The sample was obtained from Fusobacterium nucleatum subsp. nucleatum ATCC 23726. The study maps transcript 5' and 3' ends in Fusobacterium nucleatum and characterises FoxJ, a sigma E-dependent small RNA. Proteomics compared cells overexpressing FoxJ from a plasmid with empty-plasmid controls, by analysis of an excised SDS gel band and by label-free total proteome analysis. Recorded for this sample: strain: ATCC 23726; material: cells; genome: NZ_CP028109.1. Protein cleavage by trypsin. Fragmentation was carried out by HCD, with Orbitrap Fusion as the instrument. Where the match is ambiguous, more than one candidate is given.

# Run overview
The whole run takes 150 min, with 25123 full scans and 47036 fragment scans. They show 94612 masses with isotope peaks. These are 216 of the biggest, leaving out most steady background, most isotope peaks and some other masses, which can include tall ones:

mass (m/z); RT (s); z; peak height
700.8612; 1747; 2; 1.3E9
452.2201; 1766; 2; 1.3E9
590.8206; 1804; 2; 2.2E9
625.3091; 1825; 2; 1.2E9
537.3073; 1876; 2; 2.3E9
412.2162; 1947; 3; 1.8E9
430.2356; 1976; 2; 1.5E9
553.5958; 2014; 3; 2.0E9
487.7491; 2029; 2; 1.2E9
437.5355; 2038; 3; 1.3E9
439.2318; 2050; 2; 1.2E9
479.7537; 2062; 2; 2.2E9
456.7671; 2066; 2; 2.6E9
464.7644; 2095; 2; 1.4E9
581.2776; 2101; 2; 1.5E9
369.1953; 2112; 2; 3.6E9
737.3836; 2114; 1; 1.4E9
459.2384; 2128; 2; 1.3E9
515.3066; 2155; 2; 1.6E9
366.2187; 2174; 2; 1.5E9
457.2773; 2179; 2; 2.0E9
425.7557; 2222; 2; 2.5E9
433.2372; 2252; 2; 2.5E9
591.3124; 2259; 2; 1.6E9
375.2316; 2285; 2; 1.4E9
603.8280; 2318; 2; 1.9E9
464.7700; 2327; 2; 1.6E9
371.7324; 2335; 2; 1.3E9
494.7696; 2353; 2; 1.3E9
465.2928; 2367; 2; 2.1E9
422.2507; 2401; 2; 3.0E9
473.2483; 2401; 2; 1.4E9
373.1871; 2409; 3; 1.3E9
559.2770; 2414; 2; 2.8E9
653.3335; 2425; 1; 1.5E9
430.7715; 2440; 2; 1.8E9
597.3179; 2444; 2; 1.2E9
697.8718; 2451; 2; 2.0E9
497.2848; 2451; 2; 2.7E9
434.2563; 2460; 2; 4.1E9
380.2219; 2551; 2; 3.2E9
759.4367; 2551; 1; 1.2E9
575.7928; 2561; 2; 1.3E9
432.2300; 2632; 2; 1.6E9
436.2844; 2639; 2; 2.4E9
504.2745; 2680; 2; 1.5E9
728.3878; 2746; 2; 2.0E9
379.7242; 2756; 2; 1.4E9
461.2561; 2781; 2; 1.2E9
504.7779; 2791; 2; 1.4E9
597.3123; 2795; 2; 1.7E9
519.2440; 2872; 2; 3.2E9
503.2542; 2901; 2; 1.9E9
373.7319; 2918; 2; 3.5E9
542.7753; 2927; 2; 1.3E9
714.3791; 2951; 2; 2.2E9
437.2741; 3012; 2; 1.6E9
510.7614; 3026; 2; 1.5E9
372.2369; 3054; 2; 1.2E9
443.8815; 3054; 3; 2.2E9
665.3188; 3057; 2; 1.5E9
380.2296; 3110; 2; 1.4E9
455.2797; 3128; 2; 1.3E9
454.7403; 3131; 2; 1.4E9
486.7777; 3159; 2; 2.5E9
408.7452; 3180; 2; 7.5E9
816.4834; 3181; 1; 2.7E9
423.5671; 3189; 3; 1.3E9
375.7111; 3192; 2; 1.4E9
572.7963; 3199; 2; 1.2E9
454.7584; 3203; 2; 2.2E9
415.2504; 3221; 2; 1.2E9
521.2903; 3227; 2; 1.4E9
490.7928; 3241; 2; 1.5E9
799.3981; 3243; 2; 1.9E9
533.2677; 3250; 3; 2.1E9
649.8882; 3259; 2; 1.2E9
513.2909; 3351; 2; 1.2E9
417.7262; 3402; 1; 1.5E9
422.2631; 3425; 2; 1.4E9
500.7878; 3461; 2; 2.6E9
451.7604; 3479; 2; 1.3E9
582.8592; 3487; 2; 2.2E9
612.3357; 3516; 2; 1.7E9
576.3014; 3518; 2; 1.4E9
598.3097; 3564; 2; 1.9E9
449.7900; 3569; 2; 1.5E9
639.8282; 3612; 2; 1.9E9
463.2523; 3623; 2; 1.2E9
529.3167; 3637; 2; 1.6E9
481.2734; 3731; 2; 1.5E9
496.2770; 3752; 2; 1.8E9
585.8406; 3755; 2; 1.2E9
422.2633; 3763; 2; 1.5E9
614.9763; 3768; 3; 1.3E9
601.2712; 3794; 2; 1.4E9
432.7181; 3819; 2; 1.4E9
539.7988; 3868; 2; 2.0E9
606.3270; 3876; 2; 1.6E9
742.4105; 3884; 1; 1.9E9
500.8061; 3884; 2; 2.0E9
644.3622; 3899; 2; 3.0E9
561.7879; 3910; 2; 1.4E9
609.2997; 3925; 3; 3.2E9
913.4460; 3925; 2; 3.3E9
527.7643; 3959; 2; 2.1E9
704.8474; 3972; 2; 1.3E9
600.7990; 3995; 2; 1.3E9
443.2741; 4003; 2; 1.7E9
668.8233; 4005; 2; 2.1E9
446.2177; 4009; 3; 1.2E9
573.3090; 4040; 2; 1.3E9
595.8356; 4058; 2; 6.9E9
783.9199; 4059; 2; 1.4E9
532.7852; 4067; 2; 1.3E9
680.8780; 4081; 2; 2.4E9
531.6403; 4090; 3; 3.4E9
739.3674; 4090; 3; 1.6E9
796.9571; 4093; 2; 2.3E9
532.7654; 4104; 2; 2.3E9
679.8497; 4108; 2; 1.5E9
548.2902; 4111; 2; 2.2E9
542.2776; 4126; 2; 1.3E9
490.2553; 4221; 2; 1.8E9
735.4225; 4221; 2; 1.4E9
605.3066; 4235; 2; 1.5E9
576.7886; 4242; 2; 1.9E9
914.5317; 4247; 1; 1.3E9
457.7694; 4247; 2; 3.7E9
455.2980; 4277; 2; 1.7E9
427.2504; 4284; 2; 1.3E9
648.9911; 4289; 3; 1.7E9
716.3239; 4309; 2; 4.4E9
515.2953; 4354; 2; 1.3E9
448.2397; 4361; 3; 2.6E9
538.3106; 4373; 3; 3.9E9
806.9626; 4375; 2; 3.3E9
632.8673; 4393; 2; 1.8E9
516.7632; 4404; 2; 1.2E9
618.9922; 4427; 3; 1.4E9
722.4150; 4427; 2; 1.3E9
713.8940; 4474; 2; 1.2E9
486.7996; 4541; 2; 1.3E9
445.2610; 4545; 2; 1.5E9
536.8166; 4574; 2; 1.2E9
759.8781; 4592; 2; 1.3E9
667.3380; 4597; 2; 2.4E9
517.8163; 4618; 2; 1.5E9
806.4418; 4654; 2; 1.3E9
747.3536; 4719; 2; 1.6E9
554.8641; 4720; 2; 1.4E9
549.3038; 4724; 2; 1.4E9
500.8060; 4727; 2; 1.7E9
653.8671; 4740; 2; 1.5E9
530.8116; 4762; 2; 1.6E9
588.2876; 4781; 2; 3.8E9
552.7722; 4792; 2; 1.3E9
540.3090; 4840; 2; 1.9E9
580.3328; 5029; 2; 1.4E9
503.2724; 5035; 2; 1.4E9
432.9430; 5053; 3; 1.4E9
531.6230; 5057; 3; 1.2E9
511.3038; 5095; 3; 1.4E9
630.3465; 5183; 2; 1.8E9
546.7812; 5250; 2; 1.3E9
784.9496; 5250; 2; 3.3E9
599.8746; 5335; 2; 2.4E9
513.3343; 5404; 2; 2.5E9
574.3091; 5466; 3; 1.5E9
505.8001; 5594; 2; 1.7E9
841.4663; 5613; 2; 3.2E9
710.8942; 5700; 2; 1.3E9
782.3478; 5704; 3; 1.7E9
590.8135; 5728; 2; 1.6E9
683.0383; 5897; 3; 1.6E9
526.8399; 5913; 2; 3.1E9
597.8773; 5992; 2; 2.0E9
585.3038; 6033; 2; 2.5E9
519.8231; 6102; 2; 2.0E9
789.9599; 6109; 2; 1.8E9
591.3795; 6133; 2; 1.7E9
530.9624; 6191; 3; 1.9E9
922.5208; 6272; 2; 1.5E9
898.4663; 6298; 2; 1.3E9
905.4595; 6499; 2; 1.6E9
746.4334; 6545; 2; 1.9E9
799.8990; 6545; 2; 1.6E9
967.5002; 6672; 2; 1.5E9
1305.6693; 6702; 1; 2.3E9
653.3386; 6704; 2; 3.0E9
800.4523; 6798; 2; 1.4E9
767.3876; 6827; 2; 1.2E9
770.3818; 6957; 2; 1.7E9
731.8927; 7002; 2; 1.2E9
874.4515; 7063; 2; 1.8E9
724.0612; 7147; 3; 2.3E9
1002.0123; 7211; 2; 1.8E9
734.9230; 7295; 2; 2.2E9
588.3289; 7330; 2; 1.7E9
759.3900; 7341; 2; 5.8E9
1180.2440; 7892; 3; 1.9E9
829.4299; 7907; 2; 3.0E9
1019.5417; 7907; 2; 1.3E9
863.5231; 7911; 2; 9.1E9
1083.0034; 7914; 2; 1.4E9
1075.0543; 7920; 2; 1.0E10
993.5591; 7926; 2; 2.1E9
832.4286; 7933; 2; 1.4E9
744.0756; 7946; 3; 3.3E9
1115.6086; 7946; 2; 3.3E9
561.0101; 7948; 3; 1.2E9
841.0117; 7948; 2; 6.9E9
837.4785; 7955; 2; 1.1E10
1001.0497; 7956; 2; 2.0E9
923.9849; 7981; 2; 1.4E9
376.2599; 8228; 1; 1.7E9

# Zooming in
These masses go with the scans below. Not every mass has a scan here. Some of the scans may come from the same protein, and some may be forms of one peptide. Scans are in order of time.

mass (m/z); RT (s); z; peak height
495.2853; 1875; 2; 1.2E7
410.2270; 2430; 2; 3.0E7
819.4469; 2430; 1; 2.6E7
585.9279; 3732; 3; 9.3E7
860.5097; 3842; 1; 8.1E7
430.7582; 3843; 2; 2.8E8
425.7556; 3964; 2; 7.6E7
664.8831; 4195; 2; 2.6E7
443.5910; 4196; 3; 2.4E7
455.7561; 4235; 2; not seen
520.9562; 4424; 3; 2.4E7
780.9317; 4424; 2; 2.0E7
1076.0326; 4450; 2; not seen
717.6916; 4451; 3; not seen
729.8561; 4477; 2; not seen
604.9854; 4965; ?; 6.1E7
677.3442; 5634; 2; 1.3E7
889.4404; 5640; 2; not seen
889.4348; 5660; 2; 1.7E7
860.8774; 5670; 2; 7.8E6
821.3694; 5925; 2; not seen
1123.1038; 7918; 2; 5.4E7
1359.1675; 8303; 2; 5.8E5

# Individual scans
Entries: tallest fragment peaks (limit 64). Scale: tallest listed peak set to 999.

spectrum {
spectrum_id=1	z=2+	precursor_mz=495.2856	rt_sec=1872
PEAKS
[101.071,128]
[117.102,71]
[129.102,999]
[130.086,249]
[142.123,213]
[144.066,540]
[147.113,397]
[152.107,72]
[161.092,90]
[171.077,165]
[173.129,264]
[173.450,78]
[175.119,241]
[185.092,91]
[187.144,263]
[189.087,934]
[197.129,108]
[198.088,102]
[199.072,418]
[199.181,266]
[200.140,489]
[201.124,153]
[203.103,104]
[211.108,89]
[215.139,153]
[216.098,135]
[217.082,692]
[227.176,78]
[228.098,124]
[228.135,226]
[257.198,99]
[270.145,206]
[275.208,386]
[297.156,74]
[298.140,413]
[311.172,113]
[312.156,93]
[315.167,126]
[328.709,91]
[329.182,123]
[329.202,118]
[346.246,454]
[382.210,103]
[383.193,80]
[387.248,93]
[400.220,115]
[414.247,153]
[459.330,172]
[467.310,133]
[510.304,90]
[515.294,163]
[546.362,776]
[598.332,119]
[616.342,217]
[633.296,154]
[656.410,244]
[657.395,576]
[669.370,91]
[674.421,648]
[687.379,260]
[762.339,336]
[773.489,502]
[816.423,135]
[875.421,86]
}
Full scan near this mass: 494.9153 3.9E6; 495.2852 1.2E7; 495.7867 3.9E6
Matched peaks:
  147.113 y1 +K
  275.208 y2 +K
  346.246 y3 +A
  459.330 y4 +I
  546.362 y5 +S
  674.421 y6 +Q
  773.489 y7 +V
  387.248 y7^2+
  217.082 b2 +DT
  129.102 y1-H2O
  130.086 y1-NH3
  257.198 y2-H2O
  656.410 y6-H2O
  657.395 y6-NH3
  328.709 y6-H2O^2+
  329.202 y6-NH3^2+
  199.072 b2-H2O
  298.140 b3-H2O
  189.087 a2
  173.129 int TV-CO
  198.088 int QS-H2O
  200.140 int AK
  201.124 int TV
  216.098 int QS
  228.135 int VQ
  297.156 int VQS-H2O
  311.172 int TVQ-H2O
  315.167 int VQS
  329.182 int TVQ
  400.220 int QSIA
  101.071 Imm-Q
Likeliest peptide: DTVQSIAKK
Est. probability: 99%
Lower-ranked matches: none
From: Peptidase, M23 family (HMPREF0397_0565, D5RBI0)

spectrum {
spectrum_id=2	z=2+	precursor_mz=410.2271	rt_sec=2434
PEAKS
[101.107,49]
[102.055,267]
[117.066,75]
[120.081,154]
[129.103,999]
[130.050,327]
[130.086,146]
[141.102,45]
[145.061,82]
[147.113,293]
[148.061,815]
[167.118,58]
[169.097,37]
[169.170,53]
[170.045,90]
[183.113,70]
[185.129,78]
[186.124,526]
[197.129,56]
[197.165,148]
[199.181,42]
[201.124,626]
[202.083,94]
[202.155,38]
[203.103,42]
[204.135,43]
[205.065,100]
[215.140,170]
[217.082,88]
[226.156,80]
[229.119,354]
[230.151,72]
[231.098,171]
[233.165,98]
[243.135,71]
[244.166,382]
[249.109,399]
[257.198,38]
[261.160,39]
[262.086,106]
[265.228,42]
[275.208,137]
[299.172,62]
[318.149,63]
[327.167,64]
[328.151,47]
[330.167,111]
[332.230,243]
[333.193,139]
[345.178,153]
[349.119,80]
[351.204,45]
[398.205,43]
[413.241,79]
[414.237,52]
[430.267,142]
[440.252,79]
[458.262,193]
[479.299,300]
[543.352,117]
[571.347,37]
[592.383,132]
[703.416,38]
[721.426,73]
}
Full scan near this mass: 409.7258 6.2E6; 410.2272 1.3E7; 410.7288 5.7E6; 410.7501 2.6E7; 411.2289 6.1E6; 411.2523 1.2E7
Matched peaks:
  148.061 y1 +E
  249.109 y2 +T
  230.151 b2 +KT
  345.178 b3 +D
  458.262 b4 +L
  571.347 b5 +I
  130.050 y1-H2O
  231.098 y2-H2O
  327.167 b3-H2O
  328.151 b3-NH3
  440.252 b4-H2O
  101.107 a1
  202.155 a2
  430.267 a4
  543.352 a5
  330.167 int TDL
  102.055 Imm-E
Likeliest peptide: KTDLITE
Est. probability: 99%
Lower-ranked matches: none
From: Carbon starvation protein CstA (cstA, D5RAZ0)

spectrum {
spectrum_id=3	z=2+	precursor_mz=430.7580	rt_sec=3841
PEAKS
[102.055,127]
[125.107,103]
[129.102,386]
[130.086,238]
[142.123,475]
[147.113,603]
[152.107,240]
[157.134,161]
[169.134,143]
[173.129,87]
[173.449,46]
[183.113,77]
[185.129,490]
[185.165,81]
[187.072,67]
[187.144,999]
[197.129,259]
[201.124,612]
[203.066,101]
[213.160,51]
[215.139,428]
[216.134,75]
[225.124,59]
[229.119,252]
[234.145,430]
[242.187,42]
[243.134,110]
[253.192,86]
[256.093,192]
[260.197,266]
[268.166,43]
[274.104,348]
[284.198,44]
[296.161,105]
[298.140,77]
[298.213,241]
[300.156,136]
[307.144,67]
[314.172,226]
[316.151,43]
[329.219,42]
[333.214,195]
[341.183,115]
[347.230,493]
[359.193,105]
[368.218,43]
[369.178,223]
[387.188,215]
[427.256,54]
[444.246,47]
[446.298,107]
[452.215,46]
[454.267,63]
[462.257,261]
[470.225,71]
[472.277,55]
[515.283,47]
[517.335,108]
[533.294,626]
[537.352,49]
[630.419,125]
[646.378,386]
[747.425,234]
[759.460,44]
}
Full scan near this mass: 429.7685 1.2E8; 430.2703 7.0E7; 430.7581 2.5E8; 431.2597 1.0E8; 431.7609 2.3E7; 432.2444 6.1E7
Matched peaks:
  147.113 y1 +K
  260.197 y2 +L
  347.230 y3 +S
  462.257 y4 +D
  533.294 y5 +A
  646.378 y6 +I
  747.425 y7 +T
  215.139 b2 +LT
  129.102 y1-H2O
  130.086 y1-NH3
  242.187 y2-H2O
  329.219 y3-H2O
  444.246 y4-H2O
  515.283 y5-H2O
  197.129 b2-H2O
  187.144 a2
  256.093 int ADS-H2O
  274.104 int ADS
  298.140 int DSL-H2O
  300.156 int IAD
  316.151 int DSL
  387.188 int IADS
Likeliest peptide: LTIADSLK
Est. probability: 99%
Lower-ranked matches: none
From: Carbon starvation protein CstA (cstA, D5RAZ0)

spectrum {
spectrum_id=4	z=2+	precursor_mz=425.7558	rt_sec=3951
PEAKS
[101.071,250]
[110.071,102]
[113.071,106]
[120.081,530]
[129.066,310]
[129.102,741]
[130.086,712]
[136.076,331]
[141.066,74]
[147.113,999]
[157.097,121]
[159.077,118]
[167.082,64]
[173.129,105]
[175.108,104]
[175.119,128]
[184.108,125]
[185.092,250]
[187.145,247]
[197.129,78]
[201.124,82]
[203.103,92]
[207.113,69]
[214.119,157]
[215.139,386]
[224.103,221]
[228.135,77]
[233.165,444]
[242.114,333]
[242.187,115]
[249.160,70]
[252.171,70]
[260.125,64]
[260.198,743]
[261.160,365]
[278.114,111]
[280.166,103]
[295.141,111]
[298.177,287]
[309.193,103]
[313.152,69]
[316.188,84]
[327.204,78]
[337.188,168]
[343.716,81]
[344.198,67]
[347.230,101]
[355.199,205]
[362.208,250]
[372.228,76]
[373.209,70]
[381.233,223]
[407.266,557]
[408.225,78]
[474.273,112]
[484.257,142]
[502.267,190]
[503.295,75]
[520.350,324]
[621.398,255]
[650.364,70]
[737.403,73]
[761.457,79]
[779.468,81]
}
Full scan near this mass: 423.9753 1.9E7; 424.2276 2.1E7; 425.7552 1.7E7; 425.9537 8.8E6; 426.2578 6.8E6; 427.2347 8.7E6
Matched peaks:
  147.113 y1 +K
  260.198 y2 +L
  407.266 y3 +F
  520.350 y4 +L
  621.398 y5 +T
  779.468 y7 +GT
  129.066 b2 +AG
  129.102 y1-H2O
  130.086 y1-NH3
  242.187 y2-H2O
  761.457 y7-H2O
  381.233 y7-H2O^2+
  313.152 b4-H2O
  101.071 a2
  242.114 int GTT-H2O
  260.125 int GTT
  298.177 int TTL-H2O
  316.188 int TTL
  344.198 int TLF-H2O
  362.208 int TLF
  373.209 int GTTL
  120.081 Imm-F
Likeliest peptide: AGTTLFLK
Est. probability: 99%
Lower-ranked matches: none
From: Peptidase, M23 family (HMPREF0397_0565, D5RBI0)

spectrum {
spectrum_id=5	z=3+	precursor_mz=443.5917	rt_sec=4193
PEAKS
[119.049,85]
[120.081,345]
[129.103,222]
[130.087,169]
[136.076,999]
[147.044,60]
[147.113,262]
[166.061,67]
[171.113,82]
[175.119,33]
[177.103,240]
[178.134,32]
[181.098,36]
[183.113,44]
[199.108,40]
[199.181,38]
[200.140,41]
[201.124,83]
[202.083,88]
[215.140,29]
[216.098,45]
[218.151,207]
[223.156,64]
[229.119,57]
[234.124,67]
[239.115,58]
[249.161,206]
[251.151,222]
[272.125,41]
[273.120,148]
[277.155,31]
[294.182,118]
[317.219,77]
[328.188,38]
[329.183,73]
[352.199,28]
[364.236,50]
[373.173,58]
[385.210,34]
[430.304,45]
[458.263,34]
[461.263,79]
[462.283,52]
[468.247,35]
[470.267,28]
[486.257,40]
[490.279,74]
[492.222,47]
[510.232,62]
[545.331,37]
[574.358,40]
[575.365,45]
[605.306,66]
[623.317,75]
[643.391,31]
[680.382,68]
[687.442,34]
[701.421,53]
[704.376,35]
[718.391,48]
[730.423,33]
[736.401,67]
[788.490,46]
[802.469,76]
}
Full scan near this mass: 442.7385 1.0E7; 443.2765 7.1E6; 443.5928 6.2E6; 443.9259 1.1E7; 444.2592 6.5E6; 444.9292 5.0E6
Matched peaks:
  147.113 y1 +K
  218.151 y2 +A
  317.219 y3 +V
  430.304 y4 +L
  545.331 y5 +D
  701.421 y7 +GV
  802.469 y8 +T
  470.267 y9^2+ +H
  277.155 b2 +YI
  129.103 y1-H2O
  130.087 y1-NH3
  200.140 y2-H2O
  201.124 y2-NH3
  461.263 y9-H2O^2+
  249.161 a2
  171.113 int VA
  223.156 int LH-CO
  229.119 int DL
  239.115 int HT
  251.151 int LH
  272.125 int GVD
  328.188 int VDL
  352.199 int LHT
  364.236 int ILH
  373.173 int TGVD
  385.210 int GVDL
  136.076 Imm-Y
Likeliest peptide: YILHTGVDLVAK
Est. probability: 99%
Lower-ranked matches: none
From: Peptidase, M23 family (HMPREF0397_0565, D5RBI0)

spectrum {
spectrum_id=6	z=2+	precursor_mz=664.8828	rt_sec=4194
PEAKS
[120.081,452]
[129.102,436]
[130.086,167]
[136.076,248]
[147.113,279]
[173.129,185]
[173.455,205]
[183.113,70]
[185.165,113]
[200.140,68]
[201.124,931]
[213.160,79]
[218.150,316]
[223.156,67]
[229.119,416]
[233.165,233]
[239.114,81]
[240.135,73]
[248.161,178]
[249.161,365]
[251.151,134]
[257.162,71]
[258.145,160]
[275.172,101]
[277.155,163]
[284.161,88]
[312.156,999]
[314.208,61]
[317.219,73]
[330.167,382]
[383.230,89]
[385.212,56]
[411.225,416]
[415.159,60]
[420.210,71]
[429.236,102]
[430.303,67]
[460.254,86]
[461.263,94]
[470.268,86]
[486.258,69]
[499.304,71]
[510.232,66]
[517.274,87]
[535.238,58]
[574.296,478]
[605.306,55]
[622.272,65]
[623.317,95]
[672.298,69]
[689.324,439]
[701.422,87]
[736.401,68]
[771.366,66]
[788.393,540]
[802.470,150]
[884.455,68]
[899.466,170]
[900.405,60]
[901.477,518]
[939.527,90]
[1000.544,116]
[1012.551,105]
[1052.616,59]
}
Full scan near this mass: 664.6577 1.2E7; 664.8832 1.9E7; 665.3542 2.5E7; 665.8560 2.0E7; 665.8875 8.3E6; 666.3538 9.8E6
Same neutral mass as scan 5, in a different charge state and at about the same time. Shared peaks include scan 5's b2, y1, y2, y3, y4, y7, y8 and y9^2+.
Matched peaks:
  147.113 y1 +K
  218.150 y2 +A
  317.219 y3 +V
  430.303 y4 +L
  701.422 y7 +GVD
  802.470 y8 +T
  939.527 y9 +H
  470.268 y9^2+
  1052.616 y10 +L
  277.155 b2 +YI
  899.466 b8
  1012.551 b9 +L
  129.102 y1-H2O
  130.086 y1-NH3
  200.140 y2-H2O
  201.124 y2-NH3
  461.263 y9-H2O^2+
  249.161 a2
  240.135 int TGV-H2O
  258.145 int TGV
  385.212 int GVDL
  136.076 Imm-Y
Likeliest peptide: YILHTGVDLVAK
Est. probability: 99%
Lower-ranked matches: none
From: Peptidase, M23 family (HMPREF0397_0565, D5RBI0)

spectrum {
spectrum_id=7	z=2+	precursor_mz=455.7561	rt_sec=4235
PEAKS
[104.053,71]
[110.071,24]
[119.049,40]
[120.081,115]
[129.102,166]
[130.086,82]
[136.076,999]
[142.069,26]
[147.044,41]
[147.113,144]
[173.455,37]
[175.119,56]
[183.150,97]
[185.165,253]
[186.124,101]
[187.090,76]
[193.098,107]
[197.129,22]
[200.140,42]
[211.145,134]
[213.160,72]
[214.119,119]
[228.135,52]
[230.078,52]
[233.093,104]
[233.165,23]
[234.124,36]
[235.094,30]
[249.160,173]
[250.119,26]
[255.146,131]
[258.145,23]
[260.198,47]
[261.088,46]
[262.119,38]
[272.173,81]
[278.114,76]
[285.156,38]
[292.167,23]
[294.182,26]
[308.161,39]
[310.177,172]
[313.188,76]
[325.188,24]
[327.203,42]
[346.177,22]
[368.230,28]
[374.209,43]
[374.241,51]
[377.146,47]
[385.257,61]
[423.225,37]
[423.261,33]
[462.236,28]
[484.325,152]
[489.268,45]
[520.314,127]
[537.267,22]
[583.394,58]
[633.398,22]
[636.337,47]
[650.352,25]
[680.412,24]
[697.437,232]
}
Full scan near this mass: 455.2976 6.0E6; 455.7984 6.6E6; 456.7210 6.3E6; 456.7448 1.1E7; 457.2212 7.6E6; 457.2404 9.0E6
Matched peaks:
  147.113 y1 +K
  310.177 y2 +Y
  423.261 y3 +L
  520.314 y4 +P
  633.398 y5 +L
  278.114 b2 +YN
  129.102 y1-H2O
  130.086 y1-NH3
  292.167 y2-H2O
  261.088 b2-NH3
  250.119 a2
  325.188 int NLP
  374.209 int PLY
  136.076 Imm-Y
Likeliest peptide: YNLPLYK
Est. probability: 99%
Lower-ranked matches: none
From: Pyruvate formate-lyase-activating enzyme (pflA, D5RDZ8)
Likely interfering peptide: LVNVVLPR (2+), giving y1 175.119, b2 213.160, y2 272.173, b3 327.203, y3 385.257, y4 484.325, y5 583.394, y6 697.437

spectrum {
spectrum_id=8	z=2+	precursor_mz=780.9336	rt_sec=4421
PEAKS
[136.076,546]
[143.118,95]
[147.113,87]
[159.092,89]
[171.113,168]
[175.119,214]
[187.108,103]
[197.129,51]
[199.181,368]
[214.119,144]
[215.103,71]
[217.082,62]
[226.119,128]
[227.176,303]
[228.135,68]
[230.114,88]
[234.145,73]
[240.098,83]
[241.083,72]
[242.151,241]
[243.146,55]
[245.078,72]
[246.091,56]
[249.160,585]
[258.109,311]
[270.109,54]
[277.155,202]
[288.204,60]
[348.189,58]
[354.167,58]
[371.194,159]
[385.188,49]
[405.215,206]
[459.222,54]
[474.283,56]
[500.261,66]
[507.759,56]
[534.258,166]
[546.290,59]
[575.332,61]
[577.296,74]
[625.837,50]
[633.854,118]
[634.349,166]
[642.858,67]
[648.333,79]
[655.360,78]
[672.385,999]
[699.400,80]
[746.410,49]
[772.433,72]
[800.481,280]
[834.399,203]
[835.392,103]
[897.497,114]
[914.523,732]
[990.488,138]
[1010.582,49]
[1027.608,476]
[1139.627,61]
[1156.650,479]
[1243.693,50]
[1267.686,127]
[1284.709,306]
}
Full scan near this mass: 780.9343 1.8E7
Matched peaks:
  175.119 y1 +R
  288.204 y2 +I
  474.283 y3 +W
  575.332 y4 +T
  672.385 y5 +P
  800.481 y6 +K
  914.523 y7 +N
  1027.608 y8 +I
  1156.650 y9 +E
  1284.709 y10 +Q
  642.858 y10^2+
  699.400 y11^2+ +L
  277.155 b2 +YL
  405.215 b3 +Q
  534.258 b4 +E
  655.360 y5-NH3
  897.497 y7-NH3
  1010.582 y8-NH3
  1139.627 y9-NH3
  1267.686 y10-NH3
  633.854 y10-H2O^2+
  634.349 y10-NH3^2+
  249.160 a2
  228.135 int IN
  230.114 int QE-CO
  240.098 int QE-H2O
  242.151 int LQ
  243.146 int NK
  258.109 int QE
  371.194 int LQE
  385.188 int PTW
  136.076 Imm-Y
  159.092 Imm-W
Likeliest peptide: YLQEINKPTWIR
Est. probability: 99%
Lower-ranked matches: none
From: Pyruvate formate-lyase-activating enzyme (pflA, D5RDZ8)
Likely interfering peptide: IIVNMGVGEATQNSK (2+), giving y1 147.113, b2 227.176, y2 234.145, y3 348.189, y5 577.296, y6 648.333, y8 834.399, y10 990.488

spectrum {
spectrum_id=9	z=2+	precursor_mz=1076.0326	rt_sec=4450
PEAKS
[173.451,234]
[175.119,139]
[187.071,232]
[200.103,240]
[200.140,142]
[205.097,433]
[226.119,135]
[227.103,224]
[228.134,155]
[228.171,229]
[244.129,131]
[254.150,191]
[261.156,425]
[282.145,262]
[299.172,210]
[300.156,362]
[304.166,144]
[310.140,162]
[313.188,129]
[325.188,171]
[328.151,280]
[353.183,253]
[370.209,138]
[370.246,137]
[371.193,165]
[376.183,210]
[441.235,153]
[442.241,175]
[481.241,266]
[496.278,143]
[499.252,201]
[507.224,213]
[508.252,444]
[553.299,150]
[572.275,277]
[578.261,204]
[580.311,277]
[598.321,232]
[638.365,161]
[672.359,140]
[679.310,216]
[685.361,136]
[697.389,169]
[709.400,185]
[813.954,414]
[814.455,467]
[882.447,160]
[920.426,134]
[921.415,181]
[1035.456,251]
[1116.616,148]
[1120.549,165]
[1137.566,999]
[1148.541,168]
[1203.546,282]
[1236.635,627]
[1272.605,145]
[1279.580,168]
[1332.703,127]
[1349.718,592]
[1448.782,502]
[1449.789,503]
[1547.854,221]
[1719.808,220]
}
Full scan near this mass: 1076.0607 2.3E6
Matched peaks:
  261.156 y2 +NK
  376.183 y3 +D
  507.224 y4 +M
  578.261 y5 +A
  679.310 y6 +T
  921.415 y8 +NQ
  1035.456 y9 +N
  1148.541 y10 +I
  1279.580 y11 +M
  1719.808 y15
  205.097 b2 +FG
  304.166 b3 +V
  1116.616 b10
  244.129 y2-NH3
Likeliest peptide: FGVKPETIMINNQTAMDNK
Est. probability: 99%
Lower-ranked matches: none
From: Peptidase, M23 family (HMPREF0397_0565, D5RBI0)

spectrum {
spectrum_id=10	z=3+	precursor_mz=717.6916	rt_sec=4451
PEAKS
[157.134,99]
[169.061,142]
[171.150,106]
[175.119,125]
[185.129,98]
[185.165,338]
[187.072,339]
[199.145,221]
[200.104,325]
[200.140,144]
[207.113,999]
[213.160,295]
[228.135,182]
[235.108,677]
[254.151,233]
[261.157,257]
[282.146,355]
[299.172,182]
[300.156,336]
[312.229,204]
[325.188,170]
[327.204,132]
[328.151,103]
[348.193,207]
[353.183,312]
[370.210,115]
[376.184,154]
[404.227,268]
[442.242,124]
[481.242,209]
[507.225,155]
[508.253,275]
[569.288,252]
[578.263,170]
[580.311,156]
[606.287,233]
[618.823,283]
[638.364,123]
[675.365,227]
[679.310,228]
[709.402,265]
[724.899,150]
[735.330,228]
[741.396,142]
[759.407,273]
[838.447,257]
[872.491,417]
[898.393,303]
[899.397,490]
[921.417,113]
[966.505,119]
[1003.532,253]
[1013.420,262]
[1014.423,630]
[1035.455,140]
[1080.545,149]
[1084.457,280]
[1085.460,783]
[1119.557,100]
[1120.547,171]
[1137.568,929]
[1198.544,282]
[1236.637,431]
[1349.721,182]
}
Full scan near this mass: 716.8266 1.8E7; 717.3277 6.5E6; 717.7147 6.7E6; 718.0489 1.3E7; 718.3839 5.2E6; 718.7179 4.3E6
Same neutral mass as scan 9, at another charge and at about the same time. The peaks in common include that scan's y2, y3, y4, y5, y6, y8 and y9.
Matched peaks:
  261.157 y2 +NK
  376.184 y3 +D
  507.225 y4 +M
  578.263 y5 +A
  679.310 y6 +T
  921.417 y8 +NQ
  1035.455 y9 +N
  759.407 b7
  872.491 b8 +I
  1003.532 b9 +M
  741.396 b7-H2O
Likeliest peptide: FGVKPETIMINNQTAMDNK
Est. probability: 90%
Lower-ranked matches: none
From: Peptidase, M23 family (HMPREF0397_0565, D5RBI0)

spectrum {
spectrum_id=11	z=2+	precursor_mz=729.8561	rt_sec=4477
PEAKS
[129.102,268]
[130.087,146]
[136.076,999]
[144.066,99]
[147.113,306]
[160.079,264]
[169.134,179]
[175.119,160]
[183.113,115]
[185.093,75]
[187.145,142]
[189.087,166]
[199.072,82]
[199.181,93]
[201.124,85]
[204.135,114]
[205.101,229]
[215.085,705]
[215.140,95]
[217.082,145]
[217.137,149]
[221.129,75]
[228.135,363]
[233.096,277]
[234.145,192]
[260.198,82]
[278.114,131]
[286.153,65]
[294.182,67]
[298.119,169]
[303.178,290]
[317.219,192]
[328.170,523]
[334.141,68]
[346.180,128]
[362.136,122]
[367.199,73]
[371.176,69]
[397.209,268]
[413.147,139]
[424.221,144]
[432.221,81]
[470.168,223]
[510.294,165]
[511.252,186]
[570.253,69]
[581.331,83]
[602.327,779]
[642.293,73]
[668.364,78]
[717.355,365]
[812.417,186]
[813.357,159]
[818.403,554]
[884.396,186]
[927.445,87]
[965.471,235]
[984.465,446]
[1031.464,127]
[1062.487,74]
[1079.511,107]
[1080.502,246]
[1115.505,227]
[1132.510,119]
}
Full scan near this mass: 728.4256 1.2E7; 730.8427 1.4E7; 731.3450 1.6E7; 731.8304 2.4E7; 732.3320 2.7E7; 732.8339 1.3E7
Matched peaks:
  147.113 y1 +K
  204.135 y2 +G
  367.199 y3 +Y
  424.221 y4 +G
  511.252 y5 +S
  642.293 y6 +M
  813.357 y8 +GN
  884.396 y9 +A
  1031.464 y10 +F
  1132.510 y11 +T
  228.135 b3 +AGV
  129.102 y1-H2O
  130.087 y1-NH3
  278.114 int GYG
  136.076 Imm-Y
Likeliest peptide: AGVVTFAGNMSGYGK
Est. probability: 99%
Lower-ranked matches: none
From: Peptidase, M23 family (HMPREF0397_0565, D5RBI0)
Likely interfering peptide: DTYNFTDGLEQR (2+), giving y1 175.119, b2 217.082, y2 303.178, y3 432.221, y5 602.327, y6 717.355, y7 818.403, y8 965.471, y9 1079.511

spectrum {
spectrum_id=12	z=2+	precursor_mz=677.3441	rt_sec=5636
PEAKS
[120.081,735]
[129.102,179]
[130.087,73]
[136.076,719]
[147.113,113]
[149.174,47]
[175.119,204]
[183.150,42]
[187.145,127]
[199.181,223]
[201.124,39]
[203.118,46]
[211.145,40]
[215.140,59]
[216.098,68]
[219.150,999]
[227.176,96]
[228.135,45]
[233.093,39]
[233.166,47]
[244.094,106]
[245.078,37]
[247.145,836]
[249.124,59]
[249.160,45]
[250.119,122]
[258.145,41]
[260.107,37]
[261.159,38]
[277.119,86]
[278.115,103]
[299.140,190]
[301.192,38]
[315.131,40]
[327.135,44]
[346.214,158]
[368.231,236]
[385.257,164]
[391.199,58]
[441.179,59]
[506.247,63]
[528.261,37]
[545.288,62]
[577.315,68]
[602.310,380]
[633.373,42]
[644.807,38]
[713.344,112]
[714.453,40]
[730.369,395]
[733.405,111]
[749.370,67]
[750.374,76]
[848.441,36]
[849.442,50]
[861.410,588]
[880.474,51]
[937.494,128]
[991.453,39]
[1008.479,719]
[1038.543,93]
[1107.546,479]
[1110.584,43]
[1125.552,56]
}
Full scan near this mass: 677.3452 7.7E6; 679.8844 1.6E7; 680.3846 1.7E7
Matched peaks:
  175.119 y1 +R
  385.257 y3 +PL
  545.288 y4 +C[Carbamidomethyl]
  602.310 y5 +G
  730.369 y6 +Q
  861.410 y7 +M
  1008.479 y8 +F
  1107.546 y9 +V
  247.145 b2 +FV
  346.214 b3 +V
  368.231 y3-NH3
  528.261 y4-NH3
  713.344 y6-NH3
  991.453 y8-NH3
  219.150 a2
  183.150 int PL-CO
  211.145 int PL
  260.107 int MQ
  506.247 int VFMQ
  120.081 Imm-F
Likeliest peptide: FVVFMQGC[Carbamidomethyl]PLR
Est. probability: 99%
Lower-ranked matches: none
From: Pyruvate formate-lyase-activating enzyme (pflA, D5RDZ8)

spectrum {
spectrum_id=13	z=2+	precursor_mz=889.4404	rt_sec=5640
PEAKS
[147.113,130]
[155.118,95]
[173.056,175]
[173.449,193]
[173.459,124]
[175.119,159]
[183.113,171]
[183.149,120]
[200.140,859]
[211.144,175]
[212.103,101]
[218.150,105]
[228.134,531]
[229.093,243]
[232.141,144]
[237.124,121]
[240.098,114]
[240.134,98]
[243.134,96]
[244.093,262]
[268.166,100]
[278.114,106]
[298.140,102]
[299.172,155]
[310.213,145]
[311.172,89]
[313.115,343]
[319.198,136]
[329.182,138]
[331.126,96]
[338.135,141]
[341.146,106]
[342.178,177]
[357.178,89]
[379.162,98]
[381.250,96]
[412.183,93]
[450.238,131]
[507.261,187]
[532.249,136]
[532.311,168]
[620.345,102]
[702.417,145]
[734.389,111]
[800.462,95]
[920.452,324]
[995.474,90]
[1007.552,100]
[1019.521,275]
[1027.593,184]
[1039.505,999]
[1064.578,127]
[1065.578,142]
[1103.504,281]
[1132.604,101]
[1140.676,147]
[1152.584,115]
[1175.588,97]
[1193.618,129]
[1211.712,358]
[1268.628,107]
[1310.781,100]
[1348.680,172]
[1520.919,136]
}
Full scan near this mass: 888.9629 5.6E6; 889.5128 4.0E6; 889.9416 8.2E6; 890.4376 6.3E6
Matched peaks:
  147.113 y1 +K
  218.150 y2 +A
  319.198 y3 +T
  450.238 y4 +M
  507.261 y5 +G
  620.345 y6 +L
  734.389 y7 +N
  920.452 y9 +GE
  1019.521 y10 +V
  1132.604 y11 +I
  1348.680 y13 +SE
  173.056 b2 +DG
  244.093 b3 +A
  331.126 b4 +S
  200.140 y2-H2O
  313.115 b4-H2O
  412.183 b5-H2O
  357.178 int ENL
Likeliest peptide: DGASVSEIVGENLGMTAK
Est. probability: 99%
Lower-ranked matches: none
From: Carbon starvation protein CstA (cstA, D5RAZ0)
Likely interfering peptide: QEPLVAINIEASIRPK (2+), giving y7 800.462, y9 1027.593, y10 1140.676, y11 1211.712, y12 1310.781, y14 1520.919

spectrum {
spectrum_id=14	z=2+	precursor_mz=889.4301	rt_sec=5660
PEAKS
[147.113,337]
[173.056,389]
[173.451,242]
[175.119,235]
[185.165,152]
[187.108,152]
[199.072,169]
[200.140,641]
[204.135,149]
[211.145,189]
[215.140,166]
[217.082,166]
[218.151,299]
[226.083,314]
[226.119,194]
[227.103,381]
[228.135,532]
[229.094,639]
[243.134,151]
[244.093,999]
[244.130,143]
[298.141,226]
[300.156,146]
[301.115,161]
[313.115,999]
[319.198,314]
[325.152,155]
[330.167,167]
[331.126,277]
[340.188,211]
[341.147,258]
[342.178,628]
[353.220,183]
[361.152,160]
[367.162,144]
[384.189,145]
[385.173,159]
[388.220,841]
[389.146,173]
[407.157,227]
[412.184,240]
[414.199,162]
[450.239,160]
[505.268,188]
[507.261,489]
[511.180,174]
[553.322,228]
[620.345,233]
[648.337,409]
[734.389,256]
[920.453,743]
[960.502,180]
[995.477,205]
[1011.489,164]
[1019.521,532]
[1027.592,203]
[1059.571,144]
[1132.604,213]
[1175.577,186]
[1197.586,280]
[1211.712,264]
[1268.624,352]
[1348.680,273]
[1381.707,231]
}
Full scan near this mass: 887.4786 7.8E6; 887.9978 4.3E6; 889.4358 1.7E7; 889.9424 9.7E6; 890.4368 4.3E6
The same precursor as scan 13 and at about the same time. The peaks in common include that scan's y4, y5, y6, y7, y9, y10, y11 and y13.
Matched peaks:
  147.113 y1 +K
  218.151 y2 +A
  319.198 y3 +T
  450.239 y4 +M
  507.261 y5 +G
  620.345 y6 +L
  734.389 y7 +N
  920.453 y9 +GE
  1019.521 y10 +V
  1132.604 y11 +I
  1348.680 y13 +SE
  173.056 b2 +DG
  244.093 b3 +A
  331.126 b4 +S
  200.140 y2-H2O
  226.083 b3-H2O
  313.115 b4-H2O
  412.184 b5-H2O
  301.115 int GEN
  330.167 int SEI
  361.152 int GMTA
  414.199 int GENL
Likeliest peptide: DGASVSEIVGENLGMTAK
Est. probability: 90%
Lower-ranked matches: none
From: Carbon starvation protein CstA (cstA, D5RAZ0)

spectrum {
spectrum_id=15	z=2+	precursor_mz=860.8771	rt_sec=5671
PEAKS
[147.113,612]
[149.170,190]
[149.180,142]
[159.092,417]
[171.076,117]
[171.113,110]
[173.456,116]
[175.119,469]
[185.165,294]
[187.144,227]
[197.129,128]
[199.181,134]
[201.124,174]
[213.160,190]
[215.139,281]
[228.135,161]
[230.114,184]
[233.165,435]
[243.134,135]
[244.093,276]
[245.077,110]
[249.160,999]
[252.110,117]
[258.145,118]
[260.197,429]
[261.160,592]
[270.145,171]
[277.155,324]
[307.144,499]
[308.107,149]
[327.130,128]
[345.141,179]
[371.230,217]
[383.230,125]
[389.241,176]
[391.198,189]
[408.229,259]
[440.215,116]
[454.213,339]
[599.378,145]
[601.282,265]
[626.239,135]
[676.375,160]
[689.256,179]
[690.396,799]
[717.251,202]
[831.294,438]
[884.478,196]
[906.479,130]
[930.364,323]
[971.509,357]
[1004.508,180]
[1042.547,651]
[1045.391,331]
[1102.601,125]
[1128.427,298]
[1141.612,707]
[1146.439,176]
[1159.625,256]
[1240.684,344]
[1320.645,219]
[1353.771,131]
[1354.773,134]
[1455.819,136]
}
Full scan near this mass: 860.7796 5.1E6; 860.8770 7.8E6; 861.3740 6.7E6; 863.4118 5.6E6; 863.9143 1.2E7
Matched peaks:
  147.113 y1 +K
  260.197 y2 +L
  389.241 y3 +E
  676.375 y5 +TW
  1004.508 y8 +NVD
  717.251 b5
  831.294 b6 +N
  930.364 b7 +V
  1045.391 b8 +D
  1146.439 b9 +T
  371.230 y3-H2O
  1128.427 b9-H2O
  689.256 a5
  159.092 Imm-W
Likeliest peptide: C[Pyro-carbamidomethyl]LYC[Carbamidomethyl]HNVDTWELK
Est. probability: 70%
Lower-ranked matches: none
From: Pyruvate formate-lyase-activating enzyme (pflA, D5RDZ8), if the peptide is right

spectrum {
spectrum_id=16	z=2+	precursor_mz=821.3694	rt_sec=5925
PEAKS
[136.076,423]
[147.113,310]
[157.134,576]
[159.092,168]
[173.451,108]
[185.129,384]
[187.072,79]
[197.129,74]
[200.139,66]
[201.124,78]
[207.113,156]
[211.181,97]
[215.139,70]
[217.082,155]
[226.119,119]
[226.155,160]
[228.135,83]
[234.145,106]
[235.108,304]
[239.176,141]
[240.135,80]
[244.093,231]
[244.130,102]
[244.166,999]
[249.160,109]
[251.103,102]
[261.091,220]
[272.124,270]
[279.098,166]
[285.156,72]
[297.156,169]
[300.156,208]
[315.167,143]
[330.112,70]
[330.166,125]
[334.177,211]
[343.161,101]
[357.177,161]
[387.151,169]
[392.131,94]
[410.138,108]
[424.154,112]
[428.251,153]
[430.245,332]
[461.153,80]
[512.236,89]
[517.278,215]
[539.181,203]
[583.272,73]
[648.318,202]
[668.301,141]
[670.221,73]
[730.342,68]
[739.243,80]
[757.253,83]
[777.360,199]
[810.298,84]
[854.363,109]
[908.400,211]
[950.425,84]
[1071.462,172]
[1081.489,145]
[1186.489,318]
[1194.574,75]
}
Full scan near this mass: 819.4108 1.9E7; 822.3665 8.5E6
Matched peaks:
  147.113 y1 +K
  244.166 y2 +P
  430.245 y3 +W
  517.278 y4 +S
  648.318 y5 +M
  777.360 y6 +E
  908.400 y7 +M
  1071.462 y8 +Y
  1186.489 y9 +D
  185.129 b2 +LA
  300.156 b3 +D
  357.177 b4 +G
  226.155 y2-H2O
  157.134 a2
  187.072 int AD
  244.093 int ADG
  251.103 int DY-CO
  261.091 int ME
  272.124 int DGV
  279.098 int DY
  343.161 int ADGV
  387.151 int DGVD
  392.131 int MEM
  410.138 int DYM
  424.154 int YME
  539.181 int DYME
  136.076 Imm-Y
  159.092 Imm-W
Likeliest peptide: LADGVDYMEMSWPK
Est. probability: 99%
Lower-ranked matches: none
From: Carbon starvation protein CstA (cstA, D5RAZ0)
Likely interfering peptide: AYVLINLADSYNER (2+), giving b2 235.108, b3 334.177, y5 668.301, y7 854.363, y9 1081.489, y10 1194.574

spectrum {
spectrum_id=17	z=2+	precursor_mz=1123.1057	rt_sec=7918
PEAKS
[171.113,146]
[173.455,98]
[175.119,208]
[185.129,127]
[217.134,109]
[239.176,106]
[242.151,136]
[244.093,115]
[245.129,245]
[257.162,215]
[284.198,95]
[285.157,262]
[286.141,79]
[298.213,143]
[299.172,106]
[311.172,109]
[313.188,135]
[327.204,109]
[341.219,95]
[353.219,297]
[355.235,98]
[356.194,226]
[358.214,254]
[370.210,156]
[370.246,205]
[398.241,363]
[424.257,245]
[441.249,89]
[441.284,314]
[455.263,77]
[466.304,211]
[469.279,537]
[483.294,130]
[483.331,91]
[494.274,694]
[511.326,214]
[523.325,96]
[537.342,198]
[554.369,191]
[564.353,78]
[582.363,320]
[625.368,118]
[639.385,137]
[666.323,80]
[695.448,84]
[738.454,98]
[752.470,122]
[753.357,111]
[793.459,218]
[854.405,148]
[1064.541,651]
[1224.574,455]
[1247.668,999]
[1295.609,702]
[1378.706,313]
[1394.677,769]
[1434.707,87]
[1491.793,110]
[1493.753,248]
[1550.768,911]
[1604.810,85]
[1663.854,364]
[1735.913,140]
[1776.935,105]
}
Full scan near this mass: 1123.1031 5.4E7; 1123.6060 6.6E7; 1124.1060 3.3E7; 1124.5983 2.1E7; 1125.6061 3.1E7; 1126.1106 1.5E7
Matched peaks:
  175.119 y1 +R
  494.274 y4 +TAF
  666.323 y6 +GD
  753.357 y7 +S
  854.405 y8 +T
  1064.541 y10 +PI
  1224.574 y11 +C[Carbamidomethyl]
  1295.609 y12 +A
  1394.677 y13 +V
  1493.753 y14 +V
  1550.768 y15 +G
  1663.854 y16 +L
  1776.935 y17 +L
  285.157 b4
  398.241 b5 +L
  469.279 b6 +A
  582.363 b7 +L
  695.448 b8 +L
  752.470 b9 +G
  564.353 b7-H2O
  257.162 a4
  370.246 a5
  441.284 a6
  554.369 a7
  171.113 int LG
  185.129 int AL
  242.151 int GAL
  284.198 int LLG
  298.213 int LAL
  299.172 int GGAL
  313.188 int GALA
  327.204 int GVVA
  355.235 int ALLG
Likeliest peptide: VGGALALLGVVAC[Carbamidomethyl]PITSGDTAFR
Est. probability: 90%
Lower-ranked matches: none

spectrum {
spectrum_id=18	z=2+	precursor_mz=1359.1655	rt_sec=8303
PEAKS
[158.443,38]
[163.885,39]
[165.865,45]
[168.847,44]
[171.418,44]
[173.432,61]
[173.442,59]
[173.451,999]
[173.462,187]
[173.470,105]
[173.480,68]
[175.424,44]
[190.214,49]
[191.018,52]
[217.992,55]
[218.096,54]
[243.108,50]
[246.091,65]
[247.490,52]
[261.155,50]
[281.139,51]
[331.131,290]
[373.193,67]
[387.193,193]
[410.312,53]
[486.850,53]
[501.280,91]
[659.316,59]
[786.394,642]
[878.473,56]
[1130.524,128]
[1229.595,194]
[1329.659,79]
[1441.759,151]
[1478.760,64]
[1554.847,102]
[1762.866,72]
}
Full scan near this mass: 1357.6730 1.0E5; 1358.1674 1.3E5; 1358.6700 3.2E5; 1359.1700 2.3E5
Matched peaks: nothing assigned
Likeliest peptide: not identified

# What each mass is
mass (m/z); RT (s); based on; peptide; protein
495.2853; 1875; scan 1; DTVQSIAKK; Peptidase, M23 family (D5RBI0)
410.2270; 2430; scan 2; KTDLITE; cstA
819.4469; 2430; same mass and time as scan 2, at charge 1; KTDLITE; cstA
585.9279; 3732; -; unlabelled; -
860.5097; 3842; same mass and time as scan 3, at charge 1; LTIADSLK; cstA
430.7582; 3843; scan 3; LTIADSLK; cstA
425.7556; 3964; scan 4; AGTTLFLK; Peptidase, M23 family (D5RBI0)
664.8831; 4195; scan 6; YILHTGVDLVAK; Peptidase, M23 family (D5RBI0)
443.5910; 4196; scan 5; YILHTGVDLVAK; Peptidase, M23 family (D5RBI0)
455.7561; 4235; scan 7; YNLPLYK; pflA
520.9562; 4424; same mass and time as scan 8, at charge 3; YLQEINKPTWIR; pflA
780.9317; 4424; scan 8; YLQEINKPTWIR; pflA
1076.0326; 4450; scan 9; FGVKPETIMINNQTAMDNK; Peptidase, M23 family (D5RBI0)
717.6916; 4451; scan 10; FGVKPETIMINNQTAMDNK; Peptidase, M23 family (D5RBI0)
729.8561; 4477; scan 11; AGVVTFAGNMSGYGK; Peptidase, M23 family (D5RBI0)
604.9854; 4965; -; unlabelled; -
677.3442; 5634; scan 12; FVVFMQGC[Carbamidomethyl]PLR; pflA
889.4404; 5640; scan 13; DGASVSEIVGENLGMTAK; cstA
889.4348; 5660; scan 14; DGASVSEIVGENLGMTAK; cstA
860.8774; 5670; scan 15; C[Pyro-carbamidomethyl]LYC[Carbamidomethyl]HNVDTWELK (uncertain); pflA, if the peptide is right
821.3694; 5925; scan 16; LADGVDYMEMSWPK; cstA
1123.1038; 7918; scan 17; VGGALALLGVVAC[Carbamidomethyl]PITSGDTAFR; -
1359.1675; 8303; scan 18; unlabelled; -

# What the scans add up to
- Scans 1, 4, 5, 6, 9, 10 and 11: 5 peptides of Peptidase, M23 family (HMPREF0397_0565, D5RBI0). These scans cover residues 99-126, 178-185, 272-283 and 292-306 of its 372 residues.
- Scans 2, 3, 13, 14 and 16: 4 peptides of Carbon starvation protein CstA (cstA, D5RAZ0). These scans cover residues 39-52, 107-124, 338-345 and 468-474 of its 474 residues.
- Scans 7, 8 and 12: 3 peptides of Pyruvate formate-lyase-activating enzyme (pflA, D5RDZ8). These scans cover residues 21-31, 150-161 and 234-240 of its 243 residues. Scan 15 may belong here too.